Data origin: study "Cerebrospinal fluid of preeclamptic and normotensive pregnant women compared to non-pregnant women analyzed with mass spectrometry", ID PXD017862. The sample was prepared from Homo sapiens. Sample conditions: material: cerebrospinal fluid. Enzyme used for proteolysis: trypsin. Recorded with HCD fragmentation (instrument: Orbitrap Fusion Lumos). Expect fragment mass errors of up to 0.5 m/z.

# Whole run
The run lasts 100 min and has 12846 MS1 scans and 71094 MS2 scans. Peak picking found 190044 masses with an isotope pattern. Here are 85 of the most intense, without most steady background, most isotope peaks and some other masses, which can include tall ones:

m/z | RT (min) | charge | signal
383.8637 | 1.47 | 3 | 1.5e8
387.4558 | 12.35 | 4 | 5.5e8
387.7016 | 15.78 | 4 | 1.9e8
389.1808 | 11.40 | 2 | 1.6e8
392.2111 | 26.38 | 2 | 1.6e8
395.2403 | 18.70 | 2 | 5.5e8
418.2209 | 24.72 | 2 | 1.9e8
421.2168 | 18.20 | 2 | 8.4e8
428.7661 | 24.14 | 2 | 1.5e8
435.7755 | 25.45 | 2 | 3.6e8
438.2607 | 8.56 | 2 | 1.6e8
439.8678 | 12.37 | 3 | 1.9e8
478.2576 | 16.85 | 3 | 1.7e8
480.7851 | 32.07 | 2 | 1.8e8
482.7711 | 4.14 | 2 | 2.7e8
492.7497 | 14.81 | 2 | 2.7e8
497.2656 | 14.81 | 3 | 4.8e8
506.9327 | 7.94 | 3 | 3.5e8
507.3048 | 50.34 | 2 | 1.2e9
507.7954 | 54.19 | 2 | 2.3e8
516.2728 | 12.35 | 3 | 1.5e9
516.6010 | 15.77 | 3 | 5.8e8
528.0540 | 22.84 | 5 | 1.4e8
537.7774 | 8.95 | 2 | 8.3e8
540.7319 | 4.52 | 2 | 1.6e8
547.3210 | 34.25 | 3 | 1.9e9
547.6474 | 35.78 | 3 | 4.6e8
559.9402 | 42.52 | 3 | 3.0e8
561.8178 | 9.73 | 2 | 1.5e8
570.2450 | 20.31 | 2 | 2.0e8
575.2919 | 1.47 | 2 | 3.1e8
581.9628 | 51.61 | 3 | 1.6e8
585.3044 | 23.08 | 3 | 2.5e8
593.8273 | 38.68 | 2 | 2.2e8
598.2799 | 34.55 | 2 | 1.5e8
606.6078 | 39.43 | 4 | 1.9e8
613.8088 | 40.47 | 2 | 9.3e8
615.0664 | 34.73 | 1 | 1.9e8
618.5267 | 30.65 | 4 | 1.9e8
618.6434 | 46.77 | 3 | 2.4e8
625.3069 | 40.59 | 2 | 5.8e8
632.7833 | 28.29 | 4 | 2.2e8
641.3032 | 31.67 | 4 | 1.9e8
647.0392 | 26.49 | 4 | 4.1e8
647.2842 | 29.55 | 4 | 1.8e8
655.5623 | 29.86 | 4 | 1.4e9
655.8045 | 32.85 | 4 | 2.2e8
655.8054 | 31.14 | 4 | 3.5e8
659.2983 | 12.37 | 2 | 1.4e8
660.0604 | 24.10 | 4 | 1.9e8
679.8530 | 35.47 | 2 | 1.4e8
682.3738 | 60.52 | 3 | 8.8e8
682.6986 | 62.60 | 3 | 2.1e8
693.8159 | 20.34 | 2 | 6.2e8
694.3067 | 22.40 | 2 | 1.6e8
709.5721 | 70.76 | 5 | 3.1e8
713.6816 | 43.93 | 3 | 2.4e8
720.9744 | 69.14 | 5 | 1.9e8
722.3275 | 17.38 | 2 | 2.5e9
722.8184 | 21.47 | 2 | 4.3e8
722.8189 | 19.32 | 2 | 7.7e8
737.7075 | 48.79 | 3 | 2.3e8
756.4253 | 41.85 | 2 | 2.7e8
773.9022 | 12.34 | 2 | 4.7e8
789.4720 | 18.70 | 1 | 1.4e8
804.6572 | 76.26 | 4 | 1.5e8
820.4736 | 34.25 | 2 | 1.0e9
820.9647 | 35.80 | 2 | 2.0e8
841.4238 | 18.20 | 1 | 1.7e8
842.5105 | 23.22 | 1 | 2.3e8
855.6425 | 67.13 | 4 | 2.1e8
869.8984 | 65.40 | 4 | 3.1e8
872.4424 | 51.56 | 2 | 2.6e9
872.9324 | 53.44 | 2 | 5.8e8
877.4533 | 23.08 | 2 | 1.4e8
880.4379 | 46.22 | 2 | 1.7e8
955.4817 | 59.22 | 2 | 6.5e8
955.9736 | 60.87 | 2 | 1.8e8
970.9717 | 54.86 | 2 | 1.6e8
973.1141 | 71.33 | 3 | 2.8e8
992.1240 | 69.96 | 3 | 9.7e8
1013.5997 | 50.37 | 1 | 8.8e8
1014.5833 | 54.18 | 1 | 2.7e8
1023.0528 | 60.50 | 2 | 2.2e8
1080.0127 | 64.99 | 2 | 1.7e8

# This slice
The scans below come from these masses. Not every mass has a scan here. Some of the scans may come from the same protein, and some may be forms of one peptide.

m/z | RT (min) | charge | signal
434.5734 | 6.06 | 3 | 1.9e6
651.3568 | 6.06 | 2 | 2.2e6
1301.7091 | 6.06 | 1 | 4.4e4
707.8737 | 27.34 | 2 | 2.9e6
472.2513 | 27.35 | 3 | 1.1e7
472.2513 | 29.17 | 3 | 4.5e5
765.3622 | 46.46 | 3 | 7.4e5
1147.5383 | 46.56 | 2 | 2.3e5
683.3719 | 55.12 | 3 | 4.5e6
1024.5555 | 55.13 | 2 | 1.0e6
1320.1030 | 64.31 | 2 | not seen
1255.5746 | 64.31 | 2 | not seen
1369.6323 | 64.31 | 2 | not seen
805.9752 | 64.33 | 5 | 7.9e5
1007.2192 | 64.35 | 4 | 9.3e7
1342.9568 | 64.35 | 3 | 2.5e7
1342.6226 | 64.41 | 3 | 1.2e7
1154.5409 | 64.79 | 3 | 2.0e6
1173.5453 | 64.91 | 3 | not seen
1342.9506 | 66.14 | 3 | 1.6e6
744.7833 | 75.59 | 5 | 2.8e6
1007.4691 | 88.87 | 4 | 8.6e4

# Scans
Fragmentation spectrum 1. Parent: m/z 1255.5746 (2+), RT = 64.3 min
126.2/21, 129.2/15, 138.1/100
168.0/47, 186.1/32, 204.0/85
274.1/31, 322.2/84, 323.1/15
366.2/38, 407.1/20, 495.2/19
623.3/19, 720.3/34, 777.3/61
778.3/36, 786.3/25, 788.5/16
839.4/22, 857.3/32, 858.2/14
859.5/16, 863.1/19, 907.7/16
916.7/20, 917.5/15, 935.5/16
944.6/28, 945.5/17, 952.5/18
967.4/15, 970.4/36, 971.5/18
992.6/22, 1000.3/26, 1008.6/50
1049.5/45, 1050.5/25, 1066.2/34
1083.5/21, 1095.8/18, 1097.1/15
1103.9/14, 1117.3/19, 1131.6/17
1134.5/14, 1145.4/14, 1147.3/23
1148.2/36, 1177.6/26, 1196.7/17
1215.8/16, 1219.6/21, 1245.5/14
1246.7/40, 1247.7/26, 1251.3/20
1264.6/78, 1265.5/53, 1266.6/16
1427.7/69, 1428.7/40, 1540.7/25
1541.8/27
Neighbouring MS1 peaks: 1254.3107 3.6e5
Annotated peaks: y2 322.2, y6 720.3, y7 777.3, y9 992.6, y10 1049.5, y11 1177.6, y12 1264.6, y13 1427.7, y14 1540.7, y16^2 863.1, y18^2 1008.6, y19^2 1066.2, b4 495.2, b6 786.3, b7 857.3, b8 970.4, b9 1083.5, b7-H2O 839.4, b8-H2O 952.5, b5 or y5 623.3, y17-H2O^2 or b17-H2O^2 935.5, y17^2 or b17^2 944.6, prec-H2O^2 1246.7, y7 iso1 778.3, b7 iso1 858.2, b8 iso1 971.5, y10 iso1 1050.5, y12 iso1 1265.5, y13 iso1 1428.7, y14 iso1 1541.8
Rank 1: TDYDQYALLYSQGSKGPGEDFR
Confidence: 99%
Protein: Prostaglandin-H2 D-isomerase (PTGDS, P41222)

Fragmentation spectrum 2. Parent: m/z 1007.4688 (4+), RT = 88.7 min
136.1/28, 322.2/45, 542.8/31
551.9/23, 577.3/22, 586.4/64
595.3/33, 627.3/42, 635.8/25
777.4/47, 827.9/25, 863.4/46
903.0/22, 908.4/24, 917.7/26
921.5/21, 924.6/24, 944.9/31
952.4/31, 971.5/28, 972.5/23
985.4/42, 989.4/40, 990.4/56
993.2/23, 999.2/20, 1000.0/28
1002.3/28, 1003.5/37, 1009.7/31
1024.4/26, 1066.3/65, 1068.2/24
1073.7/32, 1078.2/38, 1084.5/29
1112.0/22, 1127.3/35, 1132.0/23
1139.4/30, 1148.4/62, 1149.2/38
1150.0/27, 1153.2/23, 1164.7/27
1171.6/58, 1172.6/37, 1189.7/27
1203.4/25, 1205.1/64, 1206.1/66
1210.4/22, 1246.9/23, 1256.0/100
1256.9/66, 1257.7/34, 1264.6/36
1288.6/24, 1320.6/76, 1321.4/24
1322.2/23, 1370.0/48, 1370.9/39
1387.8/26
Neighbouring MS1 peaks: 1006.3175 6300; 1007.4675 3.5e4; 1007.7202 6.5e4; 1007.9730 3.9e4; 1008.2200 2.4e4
Annotated peaks: y7 777.4, y15^2 827.9, y16^2 863.4, y20^2 1148.4, y22^2 1256.0, y23^2 1320.6, y24^2 1370.0, b9 1003.5, b10^2 551.9, b11 1189.7, b11^2 595.3, b12 1288.6, b13 1387.8, y18-H2O^2 1000.0, b9-H2O 985.4, y2 or b3 322.2, b10-H2O or b29^3 1084.5, imm Y 136.1
Rank 1: SPHWGSTYSVSVVETDYDQYALLYSQ[+0.9840]GSKGPGEDFR
Confidence: 25%
Lower-ranked matches: SPHWGSTYSVSVVETDYDQYALLYSQGSKGPGEDFR picked at isotope +1 [5%]; SPHWGSTYSVSVVETDYDQ[+0.9840]YALLYSQGSKGPGEDFR [5%]
Protein: Prostaglandin-H2 D-isomerase (PTGDS, P41222), if the peptide is right

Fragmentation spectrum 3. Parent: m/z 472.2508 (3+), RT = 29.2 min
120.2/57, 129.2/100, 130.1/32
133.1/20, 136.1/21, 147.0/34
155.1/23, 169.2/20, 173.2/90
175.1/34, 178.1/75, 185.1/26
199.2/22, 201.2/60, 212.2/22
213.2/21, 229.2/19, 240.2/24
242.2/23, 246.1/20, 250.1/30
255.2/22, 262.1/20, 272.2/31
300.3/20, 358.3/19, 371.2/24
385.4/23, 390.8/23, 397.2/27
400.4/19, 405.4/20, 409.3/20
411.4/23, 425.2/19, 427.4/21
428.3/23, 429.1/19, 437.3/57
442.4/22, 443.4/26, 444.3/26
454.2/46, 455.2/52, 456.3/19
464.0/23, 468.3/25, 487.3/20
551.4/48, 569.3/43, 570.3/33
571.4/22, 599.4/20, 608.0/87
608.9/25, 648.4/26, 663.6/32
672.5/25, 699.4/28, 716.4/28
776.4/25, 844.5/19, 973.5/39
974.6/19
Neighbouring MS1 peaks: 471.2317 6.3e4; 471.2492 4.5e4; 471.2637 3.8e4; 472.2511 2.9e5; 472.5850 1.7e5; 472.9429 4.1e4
Annotated peaks: y1 147.0, y2 250.1, y3 397.2, y3^2 199.2, y4 468.3, y5 569.3, y6 716.4, y7 844.5, y8 973.5, y8^2 487.3, y9^2 551.4, y10^2 608.0, y11^2 672.5, b2 201.2, b4 442.4, b6 699.4, y1-H2O 129.2, b4-NH3 425.2, a2 173.2, imm F 120.2, y8 iso1 974.6
Rank 1: AELKEKFTAFCK
Confidence: 99%
Protein: Prostaglandin-H2 D-isomerase (PTGDS, P41222)

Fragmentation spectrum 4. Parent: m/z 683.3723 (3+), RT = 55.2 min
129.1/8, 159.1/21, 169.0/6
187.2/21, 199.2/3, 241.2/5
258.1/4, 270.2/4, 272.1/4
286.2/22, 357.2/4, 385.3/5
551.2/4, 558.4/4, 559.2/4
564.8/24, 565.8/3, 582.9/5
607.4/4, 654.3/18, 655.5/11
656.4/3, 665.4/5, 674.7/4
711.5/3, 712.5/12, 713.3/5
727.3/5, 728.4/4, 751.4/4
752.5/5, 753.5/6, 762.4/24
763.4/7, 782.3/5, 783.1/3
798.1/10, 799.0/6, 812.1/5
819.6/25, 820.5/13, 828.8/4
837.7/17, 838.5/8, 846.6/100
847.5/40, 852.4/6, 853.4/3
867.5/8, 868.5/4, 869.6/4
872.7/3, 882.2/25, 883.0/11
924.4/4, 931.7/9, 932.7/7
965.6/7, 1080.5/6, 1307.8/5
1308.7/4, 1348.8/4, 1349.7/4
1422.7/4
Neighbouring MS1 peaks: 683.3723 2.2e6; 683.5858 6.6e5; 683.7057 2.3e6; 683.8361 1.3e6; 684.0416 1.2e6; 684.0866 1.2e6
Annotated peaks: y6 751.4, y7 852.4, y8 965.6, y9 1080.5, y12 1307.8, y12^2 654.3, y13 1422.7, y14^2 762.4, y15^2 798.1, y16^2 846.6, y16^3 564.8, y17^2 882.2, y18^2 931.7, b2 187.2, b3 286.2, b4 357.2, y1-H2O 129.1, y14-H2O^2 753.5, y16-H2O^2 837.7, b2-H2O 169.0, a2 159.1, y7 iso1 853.4, y12 iso1 1308.7
Rank 1: SVVAPATDGGLN[+0.9840]LTSTFLRK
Confidence: 85%
Protein: Prostaglandin-H2 D-isomerase (PTGDS, P41222)

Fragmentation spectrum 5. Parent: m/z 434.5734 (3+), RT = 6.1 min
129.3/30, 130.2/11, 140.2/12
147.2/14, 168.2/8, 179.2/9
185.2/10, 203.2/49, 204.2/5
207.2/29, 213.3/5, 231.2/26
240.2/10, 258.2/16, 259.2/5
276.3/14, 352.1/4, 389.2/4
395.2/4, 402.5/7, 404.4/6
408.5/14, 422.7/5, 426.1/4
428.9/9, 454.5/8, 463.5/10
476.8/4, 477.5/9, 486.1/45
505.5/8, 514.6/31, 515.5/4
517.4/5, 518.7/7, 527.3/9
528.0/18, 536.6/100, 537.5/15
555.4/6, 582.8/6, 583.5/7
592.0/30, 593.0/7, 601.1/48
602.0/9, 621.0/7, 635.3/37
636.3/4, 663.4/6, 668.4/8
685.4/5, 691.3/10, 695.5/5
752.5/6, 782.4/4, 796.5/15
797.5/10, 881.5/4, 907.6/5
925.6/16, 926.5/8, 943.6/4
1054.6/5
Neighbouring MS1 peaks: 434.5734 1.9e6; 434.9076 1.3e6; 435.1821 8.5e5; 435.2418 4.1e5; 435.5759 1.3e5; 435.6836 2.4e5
Annotated peaks: y1 147.2, y2 276.3, y3 404.4, y4 517.4, y6^3 240.2, y8^2 486.1, y9^2 536.6, y10^2 601.1, b2 231.2, y1-H2O 129.3, y2-H2O 258.2, y10-H2O^2 592.0, b2-H2O 213.3, b8-NH3 881.5, a2 203.2
Rank 1: TQ[+0.9840]TPRAELKEK
Confidence: 98%
Protein: Prostaglandin-H2 D-isomerase (PTGDS, P41222)

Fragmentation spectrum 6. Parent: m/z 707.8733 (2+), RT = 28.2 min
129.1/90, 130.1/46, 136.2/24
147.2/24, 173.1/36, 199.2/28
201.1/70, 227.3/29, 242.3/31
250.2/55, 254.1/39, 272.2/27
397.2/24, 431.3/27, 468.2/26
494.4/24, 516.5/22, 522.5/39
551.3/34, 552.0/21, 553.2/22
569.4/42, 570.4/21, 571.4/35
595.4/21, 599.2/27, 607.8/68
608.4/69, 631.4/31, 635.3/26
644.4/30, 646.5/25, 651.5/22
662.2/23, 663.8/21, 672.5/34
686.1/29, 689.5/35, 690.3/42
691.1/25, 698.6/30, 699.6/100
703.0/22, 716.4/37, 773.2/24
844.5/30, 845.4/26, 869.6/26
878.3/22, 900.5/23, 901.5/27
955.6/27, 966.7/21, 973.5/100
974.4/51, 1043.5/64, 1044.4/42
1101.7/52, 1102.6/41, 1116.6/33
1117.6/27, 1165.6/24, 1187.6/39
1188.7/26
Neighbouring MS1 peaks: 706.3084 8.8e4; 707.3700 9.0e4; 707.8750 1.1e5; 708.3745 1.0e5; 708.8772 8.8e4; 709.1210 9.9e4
Same neutral mass as scan 3, at another charge. Shared peaks include that scan's y3, y4, y5, y6, y7, y8, y10^2 and y11^2.
Annotated peaks: y1 147.2, y2 250.2, y3 397.2, y4 468.2, y5 569.4, y6 716.4, y7 844.5, y8 973.5, y9 1101.7, y10^2 607.8, y11^2 672.5, b2 201.1, b5 571.4, b10 1165.6, y1-H2O 129.1, y8-H2O 955.6, a2 173.1, y9^2 or y5-H2O 551.3, y5 iso1 570.4, y8 iso1 974.4, y9 iso1 1102.6
Rank 1: AELKEKFTAFCK
Confidence: 99%
Protein: Prostaglandin-H2 D-isomerase (PTGDS, P41222)

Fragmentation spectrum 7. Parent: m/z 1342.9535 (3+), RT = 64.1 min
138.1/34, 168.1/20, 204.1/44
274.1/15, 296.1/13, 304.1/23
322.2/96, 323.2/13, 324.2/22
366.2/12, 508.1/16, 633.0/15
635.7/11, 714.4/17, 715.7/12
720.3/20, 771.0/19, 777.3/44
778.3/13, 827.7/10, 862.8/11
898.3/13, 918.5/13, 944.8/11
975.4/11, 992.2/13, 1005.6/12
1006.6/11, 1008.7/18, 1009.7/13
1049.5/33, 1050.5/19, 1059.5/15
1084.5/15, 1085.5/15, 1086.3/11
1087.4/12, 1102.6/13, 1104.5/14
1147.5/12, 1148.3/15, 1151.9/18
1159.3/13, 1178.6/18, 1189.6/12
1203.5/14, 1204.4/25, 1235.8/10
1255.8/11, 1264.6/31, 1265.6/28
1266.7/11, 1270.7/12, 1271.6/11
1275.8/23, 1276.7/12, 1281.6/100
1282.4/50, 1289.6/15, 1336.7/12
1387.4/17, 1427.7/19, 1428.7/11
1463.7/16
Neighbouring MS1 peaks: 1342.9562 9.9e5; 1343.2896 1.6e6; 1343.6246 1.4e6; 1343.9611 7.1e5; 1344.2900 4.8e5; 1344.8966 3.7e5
Annotated peaks: y2 322.2, y6 720.3, y7 777.3, y9 992.2, y10 1049.5, y12 1264.6, y12^2 633.0, y13 1427.7, y13^2 714.4, y14^2 771.0, y20^2 1147.5, y22^2 1255.8, y34^3 1281.6, b4 508.1, b10 1102.6, b11 1189.6, b20^2 1151.9, b8-H2O 898.3, b10-H2O 1084.5, b12-H2O 1270.7, b3-H2O or y2-H2O 304.1, y18^2 or y27^3 1008.7, y33^3 or b34^3 1235.8, prec-H2O^3 1336.7, y7 iso1 778.3, y10 iso1 1050.5, y12 iso1 1265.6, b12-H2O iso1 1271.6, y13 iso1 1428.7
Rank 1: SPHWGSTYSVSVVETDYDQYALLYSQGSKGPGEDFR picked at isotope +1
Confidence: 90%
Protein: Prostaglandin-H2 D-isomerase (PTGDS, P41222)

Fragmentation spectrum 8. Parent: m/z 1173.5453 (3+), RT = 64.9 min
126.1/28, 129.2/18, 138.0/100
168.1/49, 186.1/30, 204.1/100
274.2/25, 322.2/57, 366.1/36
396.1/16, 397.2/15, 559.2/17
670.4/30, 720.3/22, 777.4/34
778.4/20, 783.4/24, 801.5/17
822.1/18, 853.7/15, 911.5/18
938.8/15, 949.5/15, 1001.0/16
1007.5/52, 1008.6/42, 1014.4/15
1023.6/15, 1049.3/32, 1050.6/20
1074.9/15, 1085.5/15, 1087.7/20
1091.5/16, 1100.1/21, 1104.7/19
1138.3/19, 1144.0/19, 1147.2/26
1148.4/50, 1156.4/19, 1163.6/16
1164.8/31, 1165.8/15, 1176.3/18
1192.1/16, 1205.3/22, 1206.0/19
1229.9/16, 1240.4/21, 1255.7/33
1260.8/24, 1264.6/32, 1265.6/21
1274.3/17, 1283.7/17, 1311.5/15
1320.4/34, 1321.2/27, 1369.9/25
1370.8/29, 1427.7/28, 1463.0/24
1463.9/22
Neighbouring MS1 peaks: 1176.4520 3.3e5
Against scan 1, the neutral mass is about 1008.48 Da heavier. The peaks in common include scan 1's y2, y6, y7, y12 and y13.
Annotated peaks: y2 322.2, y6 720.3, y7 777.4, y12 1264.6, y13 1427.7, y21^2 1205.3, y22^2 1255.7, y23^2 1320.4, y24^2 1369.9, y26^2 1463.0, y7 iso1 778.4, y12 iso1 1265.6
Rank 1: GSTYSVSVVETDYDQYALLYSQGSKGPGEDFR
Confidence: 90%
Protein: Prostaglandin-H2 D-isomerase (PTGDS, P41222)

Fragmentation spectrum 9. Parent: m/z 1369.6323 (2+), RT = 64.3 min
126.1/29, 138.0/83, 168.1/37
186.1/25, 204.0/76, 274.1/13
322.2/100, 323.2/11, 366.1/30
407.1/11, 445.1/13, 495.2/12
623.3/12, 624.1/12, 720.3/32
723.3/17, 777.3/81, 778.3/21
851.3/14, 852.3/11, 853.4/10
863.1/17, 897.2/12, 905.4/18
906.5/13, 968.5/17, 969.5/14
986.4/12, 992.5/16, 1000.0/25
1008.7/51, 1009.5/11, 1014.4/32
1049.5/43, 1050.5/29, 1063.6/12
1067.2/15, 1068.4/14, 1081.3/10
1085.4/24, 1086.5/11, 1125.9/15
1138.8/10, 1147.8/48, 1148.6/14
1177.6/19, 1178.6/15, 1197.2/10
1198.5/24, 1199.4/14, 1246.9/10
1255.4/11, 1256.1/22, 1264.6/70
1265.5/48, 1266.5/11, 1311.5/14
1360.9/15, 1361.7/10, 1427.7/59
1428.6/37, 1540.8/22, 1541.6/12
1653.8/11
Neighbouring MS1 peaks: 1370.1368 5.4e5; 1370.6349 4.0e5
Against scan 1, the neutral mass is about 228.12 Da heavier. The peaks in common include scan 1's y9, y10, y11, y12, y13, y14, y16^2 and y18^2. Shifted by that mass: scan 1's b4 to 723.3 (b6 here), b6 to 1014.4 (b8 here), b7 to 1085.4 (b9 here), b8 to 1198.5 (b10 here), b9 to 1311.5 (b11 here).
Annotated peaks: y2 322.2, y5 623.3, y6 720.3, y7 777.3, y8 905.4, y9 992.5, y10 1049.5, y11 1177.6, y12 1264.6, y13 1427.7, y14 1540.8, y15 1653.8, y16^2 863.1, y18^2 1008.7, y20^2 1147.8, b4 445.1, b6 723.3, b7 851.3, b8 1014.4, b9 1085.4, b10 1198.5, b11 1311.5, a8 986.4, prec-H2O^2 1360.9, y7 iso1 778.3, y8 iso1 906.5, y10 iso1 1050.5, b9 iso1 1086.5, y11 iso1 1178.6, b10 iso1 1199.4, y12 iso1 1265.5, y13 iso1 1428.6, y14 iso1 1541.6
Rank 1: VETDYDQYALLYSQGSKGPGEDFR
Confidence: 99%
Protein: Prostaglandin-H2 D-isomerase (PTGDS, P41222)

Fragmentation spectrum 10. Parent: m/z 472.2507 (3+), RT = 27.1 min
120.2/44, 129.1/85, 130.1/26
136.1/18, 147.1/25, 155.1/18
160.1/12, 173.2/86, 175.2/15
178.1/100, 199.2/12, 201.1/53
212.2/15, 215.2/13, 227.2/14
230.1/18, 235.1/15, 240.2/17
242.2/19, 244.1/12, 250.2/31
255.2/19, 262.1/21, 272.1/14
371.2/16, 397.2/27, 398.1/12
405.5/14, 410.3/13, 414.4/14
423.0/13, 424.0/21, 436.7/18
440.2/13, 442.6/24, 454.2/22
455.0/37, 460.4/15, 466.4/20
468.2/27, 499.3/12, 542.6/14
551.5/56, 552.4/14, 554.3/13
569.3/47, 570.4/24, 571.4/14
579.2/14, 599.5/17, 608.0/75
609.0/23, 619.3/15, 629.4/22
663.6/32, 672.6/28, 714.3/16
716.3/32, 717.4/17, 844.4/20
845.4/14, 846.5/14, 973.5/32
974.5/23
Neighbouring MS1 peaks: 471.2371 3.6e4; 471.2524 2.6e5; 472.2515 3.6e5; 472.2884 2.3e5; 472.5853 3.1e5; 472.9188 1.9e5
Same precursor as scan 3, but 2 min earlier. Shared peaks include that scan's y4, y5, y6, y7, y8, y9^2, y10^2 and y11^2.
Annotated peaks: y1 147.1, y2 250.2, y3 397.2, y3^2 199.2, y4 468.2, y5 569.3, y6 716.3, y7 844.4, y7^2 423.0, y8 973.5, y9^2 551.5, y10^2 608.0, y11^2 672.6, b2 201.1, b7^2 424.0, y1-H2O 129.1, b5-NH3 554.3, a2 173.2, imm F 120.2, y6 iso1 717.4, y8 iso1 974.5
Rank 1: AELKEKFTAFCK
Confidence: 99%
Protein: Prostaglandin-H2 D-isomerase (PTGDS, P41222)

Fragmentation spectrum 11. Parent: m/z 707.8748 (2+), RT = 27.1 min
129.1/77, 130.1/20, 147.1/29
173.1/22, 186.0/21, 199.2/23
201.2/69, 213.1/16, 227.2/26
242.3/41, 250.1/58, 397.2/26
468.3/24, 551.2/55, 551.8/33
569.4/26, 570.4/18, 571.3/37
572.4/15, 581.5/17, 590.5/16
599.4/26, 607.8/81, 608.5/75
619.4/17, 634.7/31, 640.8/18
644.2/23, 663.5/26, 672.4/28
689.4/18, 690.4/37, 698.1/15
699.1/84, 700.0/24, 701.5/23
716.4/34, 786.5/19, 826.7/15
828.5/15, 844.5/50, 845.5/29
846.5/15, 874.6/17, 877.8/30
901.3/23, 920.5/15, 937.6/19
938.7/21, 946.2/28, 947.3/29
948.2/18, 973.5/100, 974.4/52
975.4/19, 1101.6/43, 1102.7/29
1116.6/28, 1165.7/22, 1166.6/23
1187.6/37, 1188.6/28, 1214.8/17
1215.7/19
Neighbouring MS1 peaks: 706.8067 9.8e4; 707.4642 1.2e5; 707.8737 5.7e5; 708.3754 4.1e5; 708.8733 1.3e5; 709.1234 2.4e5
The same precursor as scan 6. Shared peaks include that scan's y4, y5, y6, y7, y8, y9, y10^2 and y11^2.
Annotated peaks: y1 147.1, y2 250.1, y3 397.2, y4 468.3, y5 569.4, y6 716.4, y7 844.5, y8 973.5, y9 1101.6, y9^2 551.2, y10 1214.8, y10^2 607.8, y11^2 672.4, b2 201.2, b5 571.3, b10 1165.7, y1-H2O 129.1, b7-H2O 828.5, a2 173.1, prec-H2O^2 699.1, b5 iso1 572.4, y7 iso1 845.5, y8 iso1 974.4, y9 iso1 1102.7
Rank 1: AELKEKFTAFCK
Confidence: 99%
Protein: Prostaglandin-H2 D-isomerase (PTGDS, P41222)

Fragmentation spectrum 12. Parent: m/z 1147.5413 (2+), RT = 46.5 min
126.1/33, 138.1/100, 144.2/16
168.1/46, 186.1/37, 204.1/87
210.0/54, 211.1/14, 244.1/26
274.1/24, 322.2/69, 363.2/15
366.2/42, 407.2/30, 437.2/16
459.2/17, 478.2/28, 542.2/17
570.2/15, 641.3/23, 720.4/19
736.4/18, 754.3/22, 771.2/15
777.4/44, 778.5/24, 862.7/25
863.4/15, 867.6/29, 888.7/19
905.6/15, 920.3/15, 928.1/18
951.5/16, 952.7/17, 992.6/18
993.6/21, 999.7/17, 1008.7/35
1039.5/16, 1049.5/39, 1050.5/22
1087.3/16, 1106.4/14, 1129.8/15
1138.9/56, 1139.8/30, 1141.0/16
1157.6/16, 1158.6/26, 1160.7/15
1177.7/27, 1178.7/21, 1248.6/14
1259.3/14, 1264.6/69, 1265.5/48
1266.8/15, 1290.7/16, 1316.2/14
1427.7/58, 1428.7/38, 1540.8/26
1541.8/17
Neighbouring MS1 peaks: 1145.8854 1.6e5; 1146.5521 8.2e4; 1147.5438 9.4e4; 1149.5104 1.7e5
Against scan 1, the neutral mass is about 216.07 Da lighter. The peaks in common include that scan's y7, y9, y10, y11, y12, y13, y14 and y18^2. Shifted by that mass: scan 1's b6 to 570.2 (b4 here), b7 to 641.3 (b5 here), b8 to 754.3 (b6 here), b9 to 867.6 (b7 here).
Annotated peaks: y2 322.2, y3 437.2, y6 720.4, y7 777.4, y8 905.6, y9 992.6, y10 1049.5, y11 1177.7, y12 1264.6, y13 1427.7, y14 1540.8, y14^2 771.2, y18^2 1008.7, b3 407.2, b4 570.2, b5 641.3, b6 754.3, b7 867.6, y18-H2O^2 999.7, b6-H2O 736.4, a4 542.2, prec-H2O^2 1138.9, y7 iso1 778.5, y10 iso1 1050.5, y11 iso1 1178.7, y12 iso1 1265.5, y13 iso1 1428.7, y14 iso1 1541.8
Rank 1: YDQYALLYSQGSKGPGEDFR
Confidence: 99%
Protein: Prostaglandin-H2 D-isomerase (PTGDS, P41222)

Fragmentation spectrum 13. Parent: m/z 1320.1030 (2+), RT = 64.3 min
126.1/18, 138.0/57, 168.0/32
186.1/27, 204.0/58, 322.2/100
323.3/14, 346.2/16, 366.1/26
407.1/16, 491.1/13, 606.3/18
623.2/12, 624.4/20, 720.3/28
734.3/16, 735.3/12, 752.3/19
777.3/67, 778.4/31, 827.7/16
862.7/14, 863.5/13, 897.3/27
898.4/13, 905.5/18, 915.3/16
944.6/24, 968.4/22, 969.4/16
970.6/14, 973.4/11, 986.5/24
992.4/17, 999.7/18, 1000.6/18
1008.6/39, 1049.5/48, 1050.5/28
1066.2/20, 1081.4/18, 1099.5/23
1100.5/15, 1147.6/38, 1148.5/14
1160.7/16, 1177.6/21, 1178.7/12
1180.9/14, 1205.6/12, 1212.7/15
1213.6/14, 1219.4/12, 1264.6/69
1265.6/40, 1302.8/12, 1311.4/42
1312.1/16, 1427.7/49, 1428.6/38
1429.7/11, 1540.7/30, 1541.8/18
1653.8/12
Compared with scan 9, the neutral mass is about 99.06 Da lighter. Recurring here: that scan's y10, y11, y12, y13, y14, y15, y18^2 and y20^2. Moved by the same mass: that scan's b4 to 346.2 (b3 here), b7 to 752.3 (b6 here), b8 to 915.3 (b7 here), b9 to 986.5 (b8 here), b10 to 1099.5 (b9 here).
Annotated peaks: y2 322.2, y5 623.2, y6 720.3, y7 777.3, y8 905.5, y9 992.4, y10 1049.5, y11 1177.6, y12 1264.6, y13 1427.7, y14 1540.7, y15 1653.8, y17^2 944.6, y18^2 1008.6, y19^2 1066.2, y20^2 1147.6, b3 346.2, b6 752.3, b7 915.3, b8 986.5, b9 1099.5, y18-H2O^2 999.7, b4-H2O 491.1, b6-H2O 734.3, b7-H2O 897.3, b8-H2O 968.4, b9-H2O 1081.4, y5-NH3 or b5-H2O 606.3, prec-H2O^2 1311.4, y7 iso1 778.4, y10 iso1 1050.5, b9 iso1 1100.5, y11 iso1 1178.7, y12 iso1 1265.6, y13 iso1 1428.6, y14 iso1 1541.8
Rank 1: ETDYDQYALLYSQGSKGPGEDFR
Confidence: 99%
Protein: Prostaglandin-H2 D-isomerase (PTGDS, P41222)

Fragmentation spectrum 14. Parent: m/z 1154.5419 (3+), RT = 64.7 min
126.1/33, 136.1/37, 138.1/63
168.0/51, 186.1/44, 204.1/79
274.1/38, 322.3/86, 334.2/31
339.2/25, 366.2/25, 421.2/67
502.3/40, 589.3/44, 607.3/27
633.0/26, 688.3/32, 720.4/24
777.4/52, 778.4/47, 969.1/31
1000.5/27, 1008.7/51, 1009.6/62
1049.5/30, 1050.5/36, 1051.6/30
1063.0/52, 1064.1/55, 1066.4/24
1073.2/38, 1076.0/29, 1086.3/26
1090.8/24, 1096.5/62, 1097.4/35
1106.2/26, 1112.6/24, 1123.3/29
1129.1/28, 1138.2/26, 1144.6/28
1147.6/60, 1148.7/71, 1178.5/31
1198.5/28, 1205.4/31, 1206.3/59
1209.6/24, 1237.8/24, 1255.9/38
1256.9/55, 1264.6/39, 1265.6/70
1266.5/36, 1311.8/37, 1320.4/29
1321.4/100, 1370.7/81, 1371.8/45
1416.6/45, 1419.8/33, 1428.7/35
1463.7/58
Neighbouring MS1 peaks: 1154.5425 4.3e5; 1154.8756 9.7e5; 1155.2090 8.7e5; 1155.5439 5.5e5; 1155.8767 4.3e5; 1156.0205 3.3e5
Relative to scan 8, this peptide measures about 57.01 Da lighter. The peaks in common include scan 8's y2, y6, y7, y12, y21^2, y22^2 and y23^2.
Annotated peaks: y2 322.3, y6 720.4, y7 777.4, y10 1049.5, y11^2 589.3, y12 1264.6, y12^2 633.0, y19^2 1066.4, y20^2 1147.6, y21^2 1205.4, y22^2 1255.9, y23^2 1320.4, b3-H2O 334.2, b4-H2O 421.2, b6-H2O 607.3, b19-H2O^2 1090.8, y18^2 or y27^3 1008.7, b21-H2O^2 or b21-NH3^2 1198.5, prec-H2O^3 1148.7, imm Y 136.1
Rank 1: STYSVSVVETDYDQYALLYSQGSKGPGEDFR
Confidence: 90%
Protein: Prostaglandin-H2 D-isomerase (PTGDS, P41222)

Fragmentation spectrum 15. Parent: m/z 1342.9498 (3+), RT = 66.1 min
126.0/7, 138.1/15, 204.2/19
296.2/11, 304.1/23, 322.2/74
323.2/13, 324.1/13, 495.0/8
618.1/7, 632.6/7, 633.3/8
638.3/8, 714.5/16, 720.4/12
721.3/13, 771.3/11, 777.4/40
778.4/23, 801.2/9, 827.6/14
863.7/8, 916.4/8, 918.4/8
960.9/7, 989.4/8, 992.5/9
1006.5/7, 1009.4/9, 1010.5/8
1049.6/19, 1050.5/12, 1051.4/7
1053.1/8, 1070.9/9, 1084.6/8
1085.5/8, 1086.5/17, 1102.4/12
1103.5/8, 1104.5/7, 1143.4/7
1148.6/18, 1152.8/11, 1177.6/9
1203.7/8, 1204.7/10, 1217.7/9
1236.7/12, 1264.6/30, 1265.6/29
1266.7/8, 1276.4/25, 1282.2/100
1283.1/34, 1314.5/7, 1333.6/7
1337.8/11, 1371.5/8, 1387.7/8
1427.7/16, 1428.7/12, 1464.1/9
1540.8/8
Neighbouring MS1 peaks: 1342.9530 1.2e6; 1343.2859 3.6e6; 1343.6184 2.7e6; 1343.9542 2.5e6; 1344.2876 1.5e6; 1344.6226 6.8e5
Annotated peaks: y6 720.4, y7 777.4, y9 992.5, y10 1049.6, y11 1177.6, y12 1264.6, y13 1427.7, y13^2 714.5, y14 1540.8, y14^2 771.3, y15^2 827.6, b8 916.4, b10 1102.4, b13 1387.7, b19^2 1070.9, b10-H2O 1084.6, b3-H2O or y2-H2O 304.1, y2 or b3 322.2, y7 iso1 778.4, y10 iso1 1050.5, b10 iso1 1103.5, y12 iso1 1265.6, y13 iso1 1428.7
Rank 1: SPHWGSTYSVSVVETDYDQ[+0.9840]YALLYSQGSKGPGEDFR
Confidence: 40%
Lower-ranked matches: SPHWGSTYSVSVVETDYDQYALLYSQGSKGPGEDFR picked at isotope +1 [30%]
Protein: Prostaglandin-H2 D-isomerase (PTGDS, P41222), if the peptide is right

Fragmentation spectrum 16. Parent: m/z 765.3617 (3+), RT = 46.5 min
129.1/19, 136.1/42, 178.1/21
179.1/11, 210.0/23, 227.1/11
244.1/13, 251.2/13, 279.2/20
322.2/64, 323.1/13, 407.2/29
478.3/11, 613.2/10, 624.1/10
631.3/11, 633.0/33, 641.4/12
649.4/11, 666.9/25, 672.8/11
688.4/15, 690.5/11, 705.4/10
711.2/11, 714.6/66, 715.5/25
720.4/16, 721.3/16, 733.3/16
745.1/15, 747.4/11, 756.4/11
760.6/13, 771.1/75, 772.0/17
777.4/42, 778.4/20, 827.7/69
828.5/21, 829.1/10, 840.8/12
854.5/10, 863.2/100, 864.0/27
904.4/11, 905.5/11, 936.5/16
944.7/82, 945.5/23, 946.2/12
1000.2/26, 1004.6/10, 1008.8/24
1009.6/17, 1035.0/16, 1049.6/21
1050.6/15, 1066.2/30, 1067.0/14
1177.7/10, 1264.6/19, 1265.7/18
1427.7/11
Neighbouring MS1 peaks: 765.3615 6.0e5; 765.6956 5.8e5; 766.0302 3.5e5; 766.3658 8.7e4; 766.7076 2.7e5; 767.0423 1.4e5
The same neutral mass as scan 12, in a different charge state and at about the same time. Recurring here: scan 12's y6, y7, y10, y11, y12, y13, y14^2 and y18^2.
Annotated peaks: y2 322.2, y6 720.4, y7 777.4, y10 1049.6, y11 1177.7, y12 1264.6, y12^2 633.0, y13 1427.7, y13^2 714.6, y14^2 771.1, y15^2 827.7, y16^2 863.2, y17^2 944.7, y18^2 1008.8, y18^3 672.8, y19^2 1066.2, y19^3 711.2, b2 279.2, b3 407.2, b5 641.4, a2 251.2, imm Y 136.1, y7 iso1 778.4, y10 iso1 1050.6, y12 iso1 1265.7
Rank 1: YDQYALLYSQGSKGPGEDFR
Confidence: 99%
Protein: Prostaglandin-H2 D-isomerase (PTGDS, P41222)

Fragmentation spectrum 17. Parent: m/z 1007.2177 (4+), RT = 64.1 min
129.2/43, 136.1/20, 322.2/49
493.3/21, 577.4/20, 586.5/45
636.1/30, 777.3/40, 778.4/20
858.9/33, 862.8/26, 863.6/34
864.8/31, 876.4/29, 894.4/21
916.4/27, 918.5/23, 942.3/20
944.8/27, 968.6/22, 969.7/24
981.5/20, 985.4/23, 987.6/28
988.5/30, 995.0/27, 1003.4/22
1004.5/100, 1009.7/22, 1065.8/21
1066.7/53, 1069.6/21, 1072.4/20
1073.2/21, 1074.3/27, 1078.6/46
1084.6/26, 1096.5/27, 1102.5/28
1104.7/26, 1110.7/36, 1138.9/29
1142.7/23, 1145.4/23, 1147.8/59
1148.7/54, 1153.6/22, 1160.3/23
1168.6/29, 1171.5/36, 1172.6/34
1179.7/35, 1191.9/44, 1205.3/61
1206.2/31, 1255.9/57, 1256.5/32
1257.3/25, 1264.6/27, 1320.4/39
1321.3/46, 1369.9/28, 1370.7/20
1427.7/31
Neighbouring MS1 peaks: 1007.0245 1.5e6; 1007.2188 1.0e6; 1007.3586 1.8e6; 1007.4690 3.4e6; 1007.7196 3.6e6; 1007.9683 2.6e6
Compared with scan 8, this peptide measures about 507.23 Da heavier. The peaks in common include scan 8's y7, y12, y13, y21^2, y22^2, y23^2 and y24^2.
Annotated peaks: y7 777.3, y12 1264.6, y13 1427.7, y17^2 944.8, y19^2 1065.8, y20^2 1147.8, y21^2 1205.3, y22^2 1255.9, y23^2 1320.4, y24^2 1369.9, b8 916.4, b9 1003.4, b10 1102.5, b9-H2O 985.4, b10-H2O 1084.6, b11-H2O 1171.5, b20-H2O^2 1142.7, y2 or b3 322.2, imm Y 136.1, y7 iso1 778.4, b11-H2O iso1 1172.6
Rank 1: SPHWGSTYSVSVVETDYDQYALLYSQGSKGPGEDFR
Confidence: 90%
Protein: Prostaglandin-H2 D-isomerase (PTGDS, P41222)

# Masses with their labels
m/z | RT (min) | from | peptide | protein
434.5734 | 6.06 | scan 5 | TQ[+0.9840]TPRAELKEK | PTGDS
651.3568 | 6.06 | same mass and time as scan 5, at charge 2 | TQ[+0.9840]TPRAELKEK | PTGDS
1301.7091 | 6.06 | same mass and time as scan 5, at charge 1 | TQ[+0.9840]TPRAELKEK | PTGDS
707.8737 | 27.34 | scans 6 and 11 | AELKEKFTAFCK | PTGDS
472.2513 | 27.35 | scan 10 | AELKEKFTAFCK | PTGDS
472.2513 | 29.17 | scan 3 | AELKEKFTAFCK | PTGDS
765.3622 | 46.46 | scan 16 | YDQYALLYSQGSKGPGEDFR | PTGDS
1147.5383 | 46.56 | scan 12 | YDQYALLYSQGSKGPGEDFR | PTGDS
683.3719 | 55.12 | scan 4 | SVVAPATDGGLN[+0.9840]LTSTFLRK | PTGDS
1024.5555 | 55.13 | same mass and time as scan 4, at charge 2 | SVVAPATDGGLN[+0.9840]LTSTFLRK | PTGDS
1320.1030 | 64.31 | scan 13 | ETDYDQYALLYSQGSKGPGEDFR | PTGDS
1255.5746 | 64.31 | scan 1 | TDYDQYALLYSQGSKGPGEDFR | PTGDS
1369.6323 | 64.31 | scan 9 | VETDYDQYALLYSQGSKGPGEDFR | PTGDS
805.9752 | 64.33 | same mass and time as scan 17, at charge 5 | SPHWGSTYSVSVVETDYDQYALLYSQGSKGPGEDFR | PTGDS
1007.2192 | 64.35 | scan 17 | SPHWGSTYSVSVVETDYDQYALLYSQGSKGPGEDFR | PTGDS
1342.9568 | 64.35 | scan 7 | SPHWGSTYSVSVVETDYDQYALLYSQGSKGPGEDFR picked at isotope +1 | PTGDS
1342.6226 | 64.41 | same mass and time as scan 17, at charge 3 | SPHWGSTYSVSVVETDYDQYALLYSQGSKGPGEDFR | PTGDS
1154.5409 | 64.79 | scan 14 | STYSVSVVETDYDQYALLYSQGSKGPGEDFR | PTGDS
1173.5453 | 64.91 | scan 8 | GSTYSVSVVETDYDQYALLYSQGSKGPGEDFR | PTGDS
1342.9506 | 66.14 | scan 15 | SPHWGSTYSVSVVETDYDQ[+0.9840]YALLYSQGSKGPGEDFR (only a guess) | PTGDS, if the peptide is right
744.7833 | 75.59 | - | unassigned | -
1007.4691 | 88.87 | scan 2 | SPHWGSTYSVSVVETDYDQYALLYSQ[+0.9840]GSKGPGEDFR (only a guess) | PTGDS, if the peptide is right

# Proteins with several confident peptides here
- Scans 1, 3, 4, 5, 6, 7, 8, 9, 10, 11, 12, 13, 14, 16 and 17: 10 peptides of Prostaglandin-H2 D-isomerase (PTGDS, P41222). These scans cover residues 67-86, 109-144 and 152-168 of its 190 residues. Scans 2 and 15 may belong here too.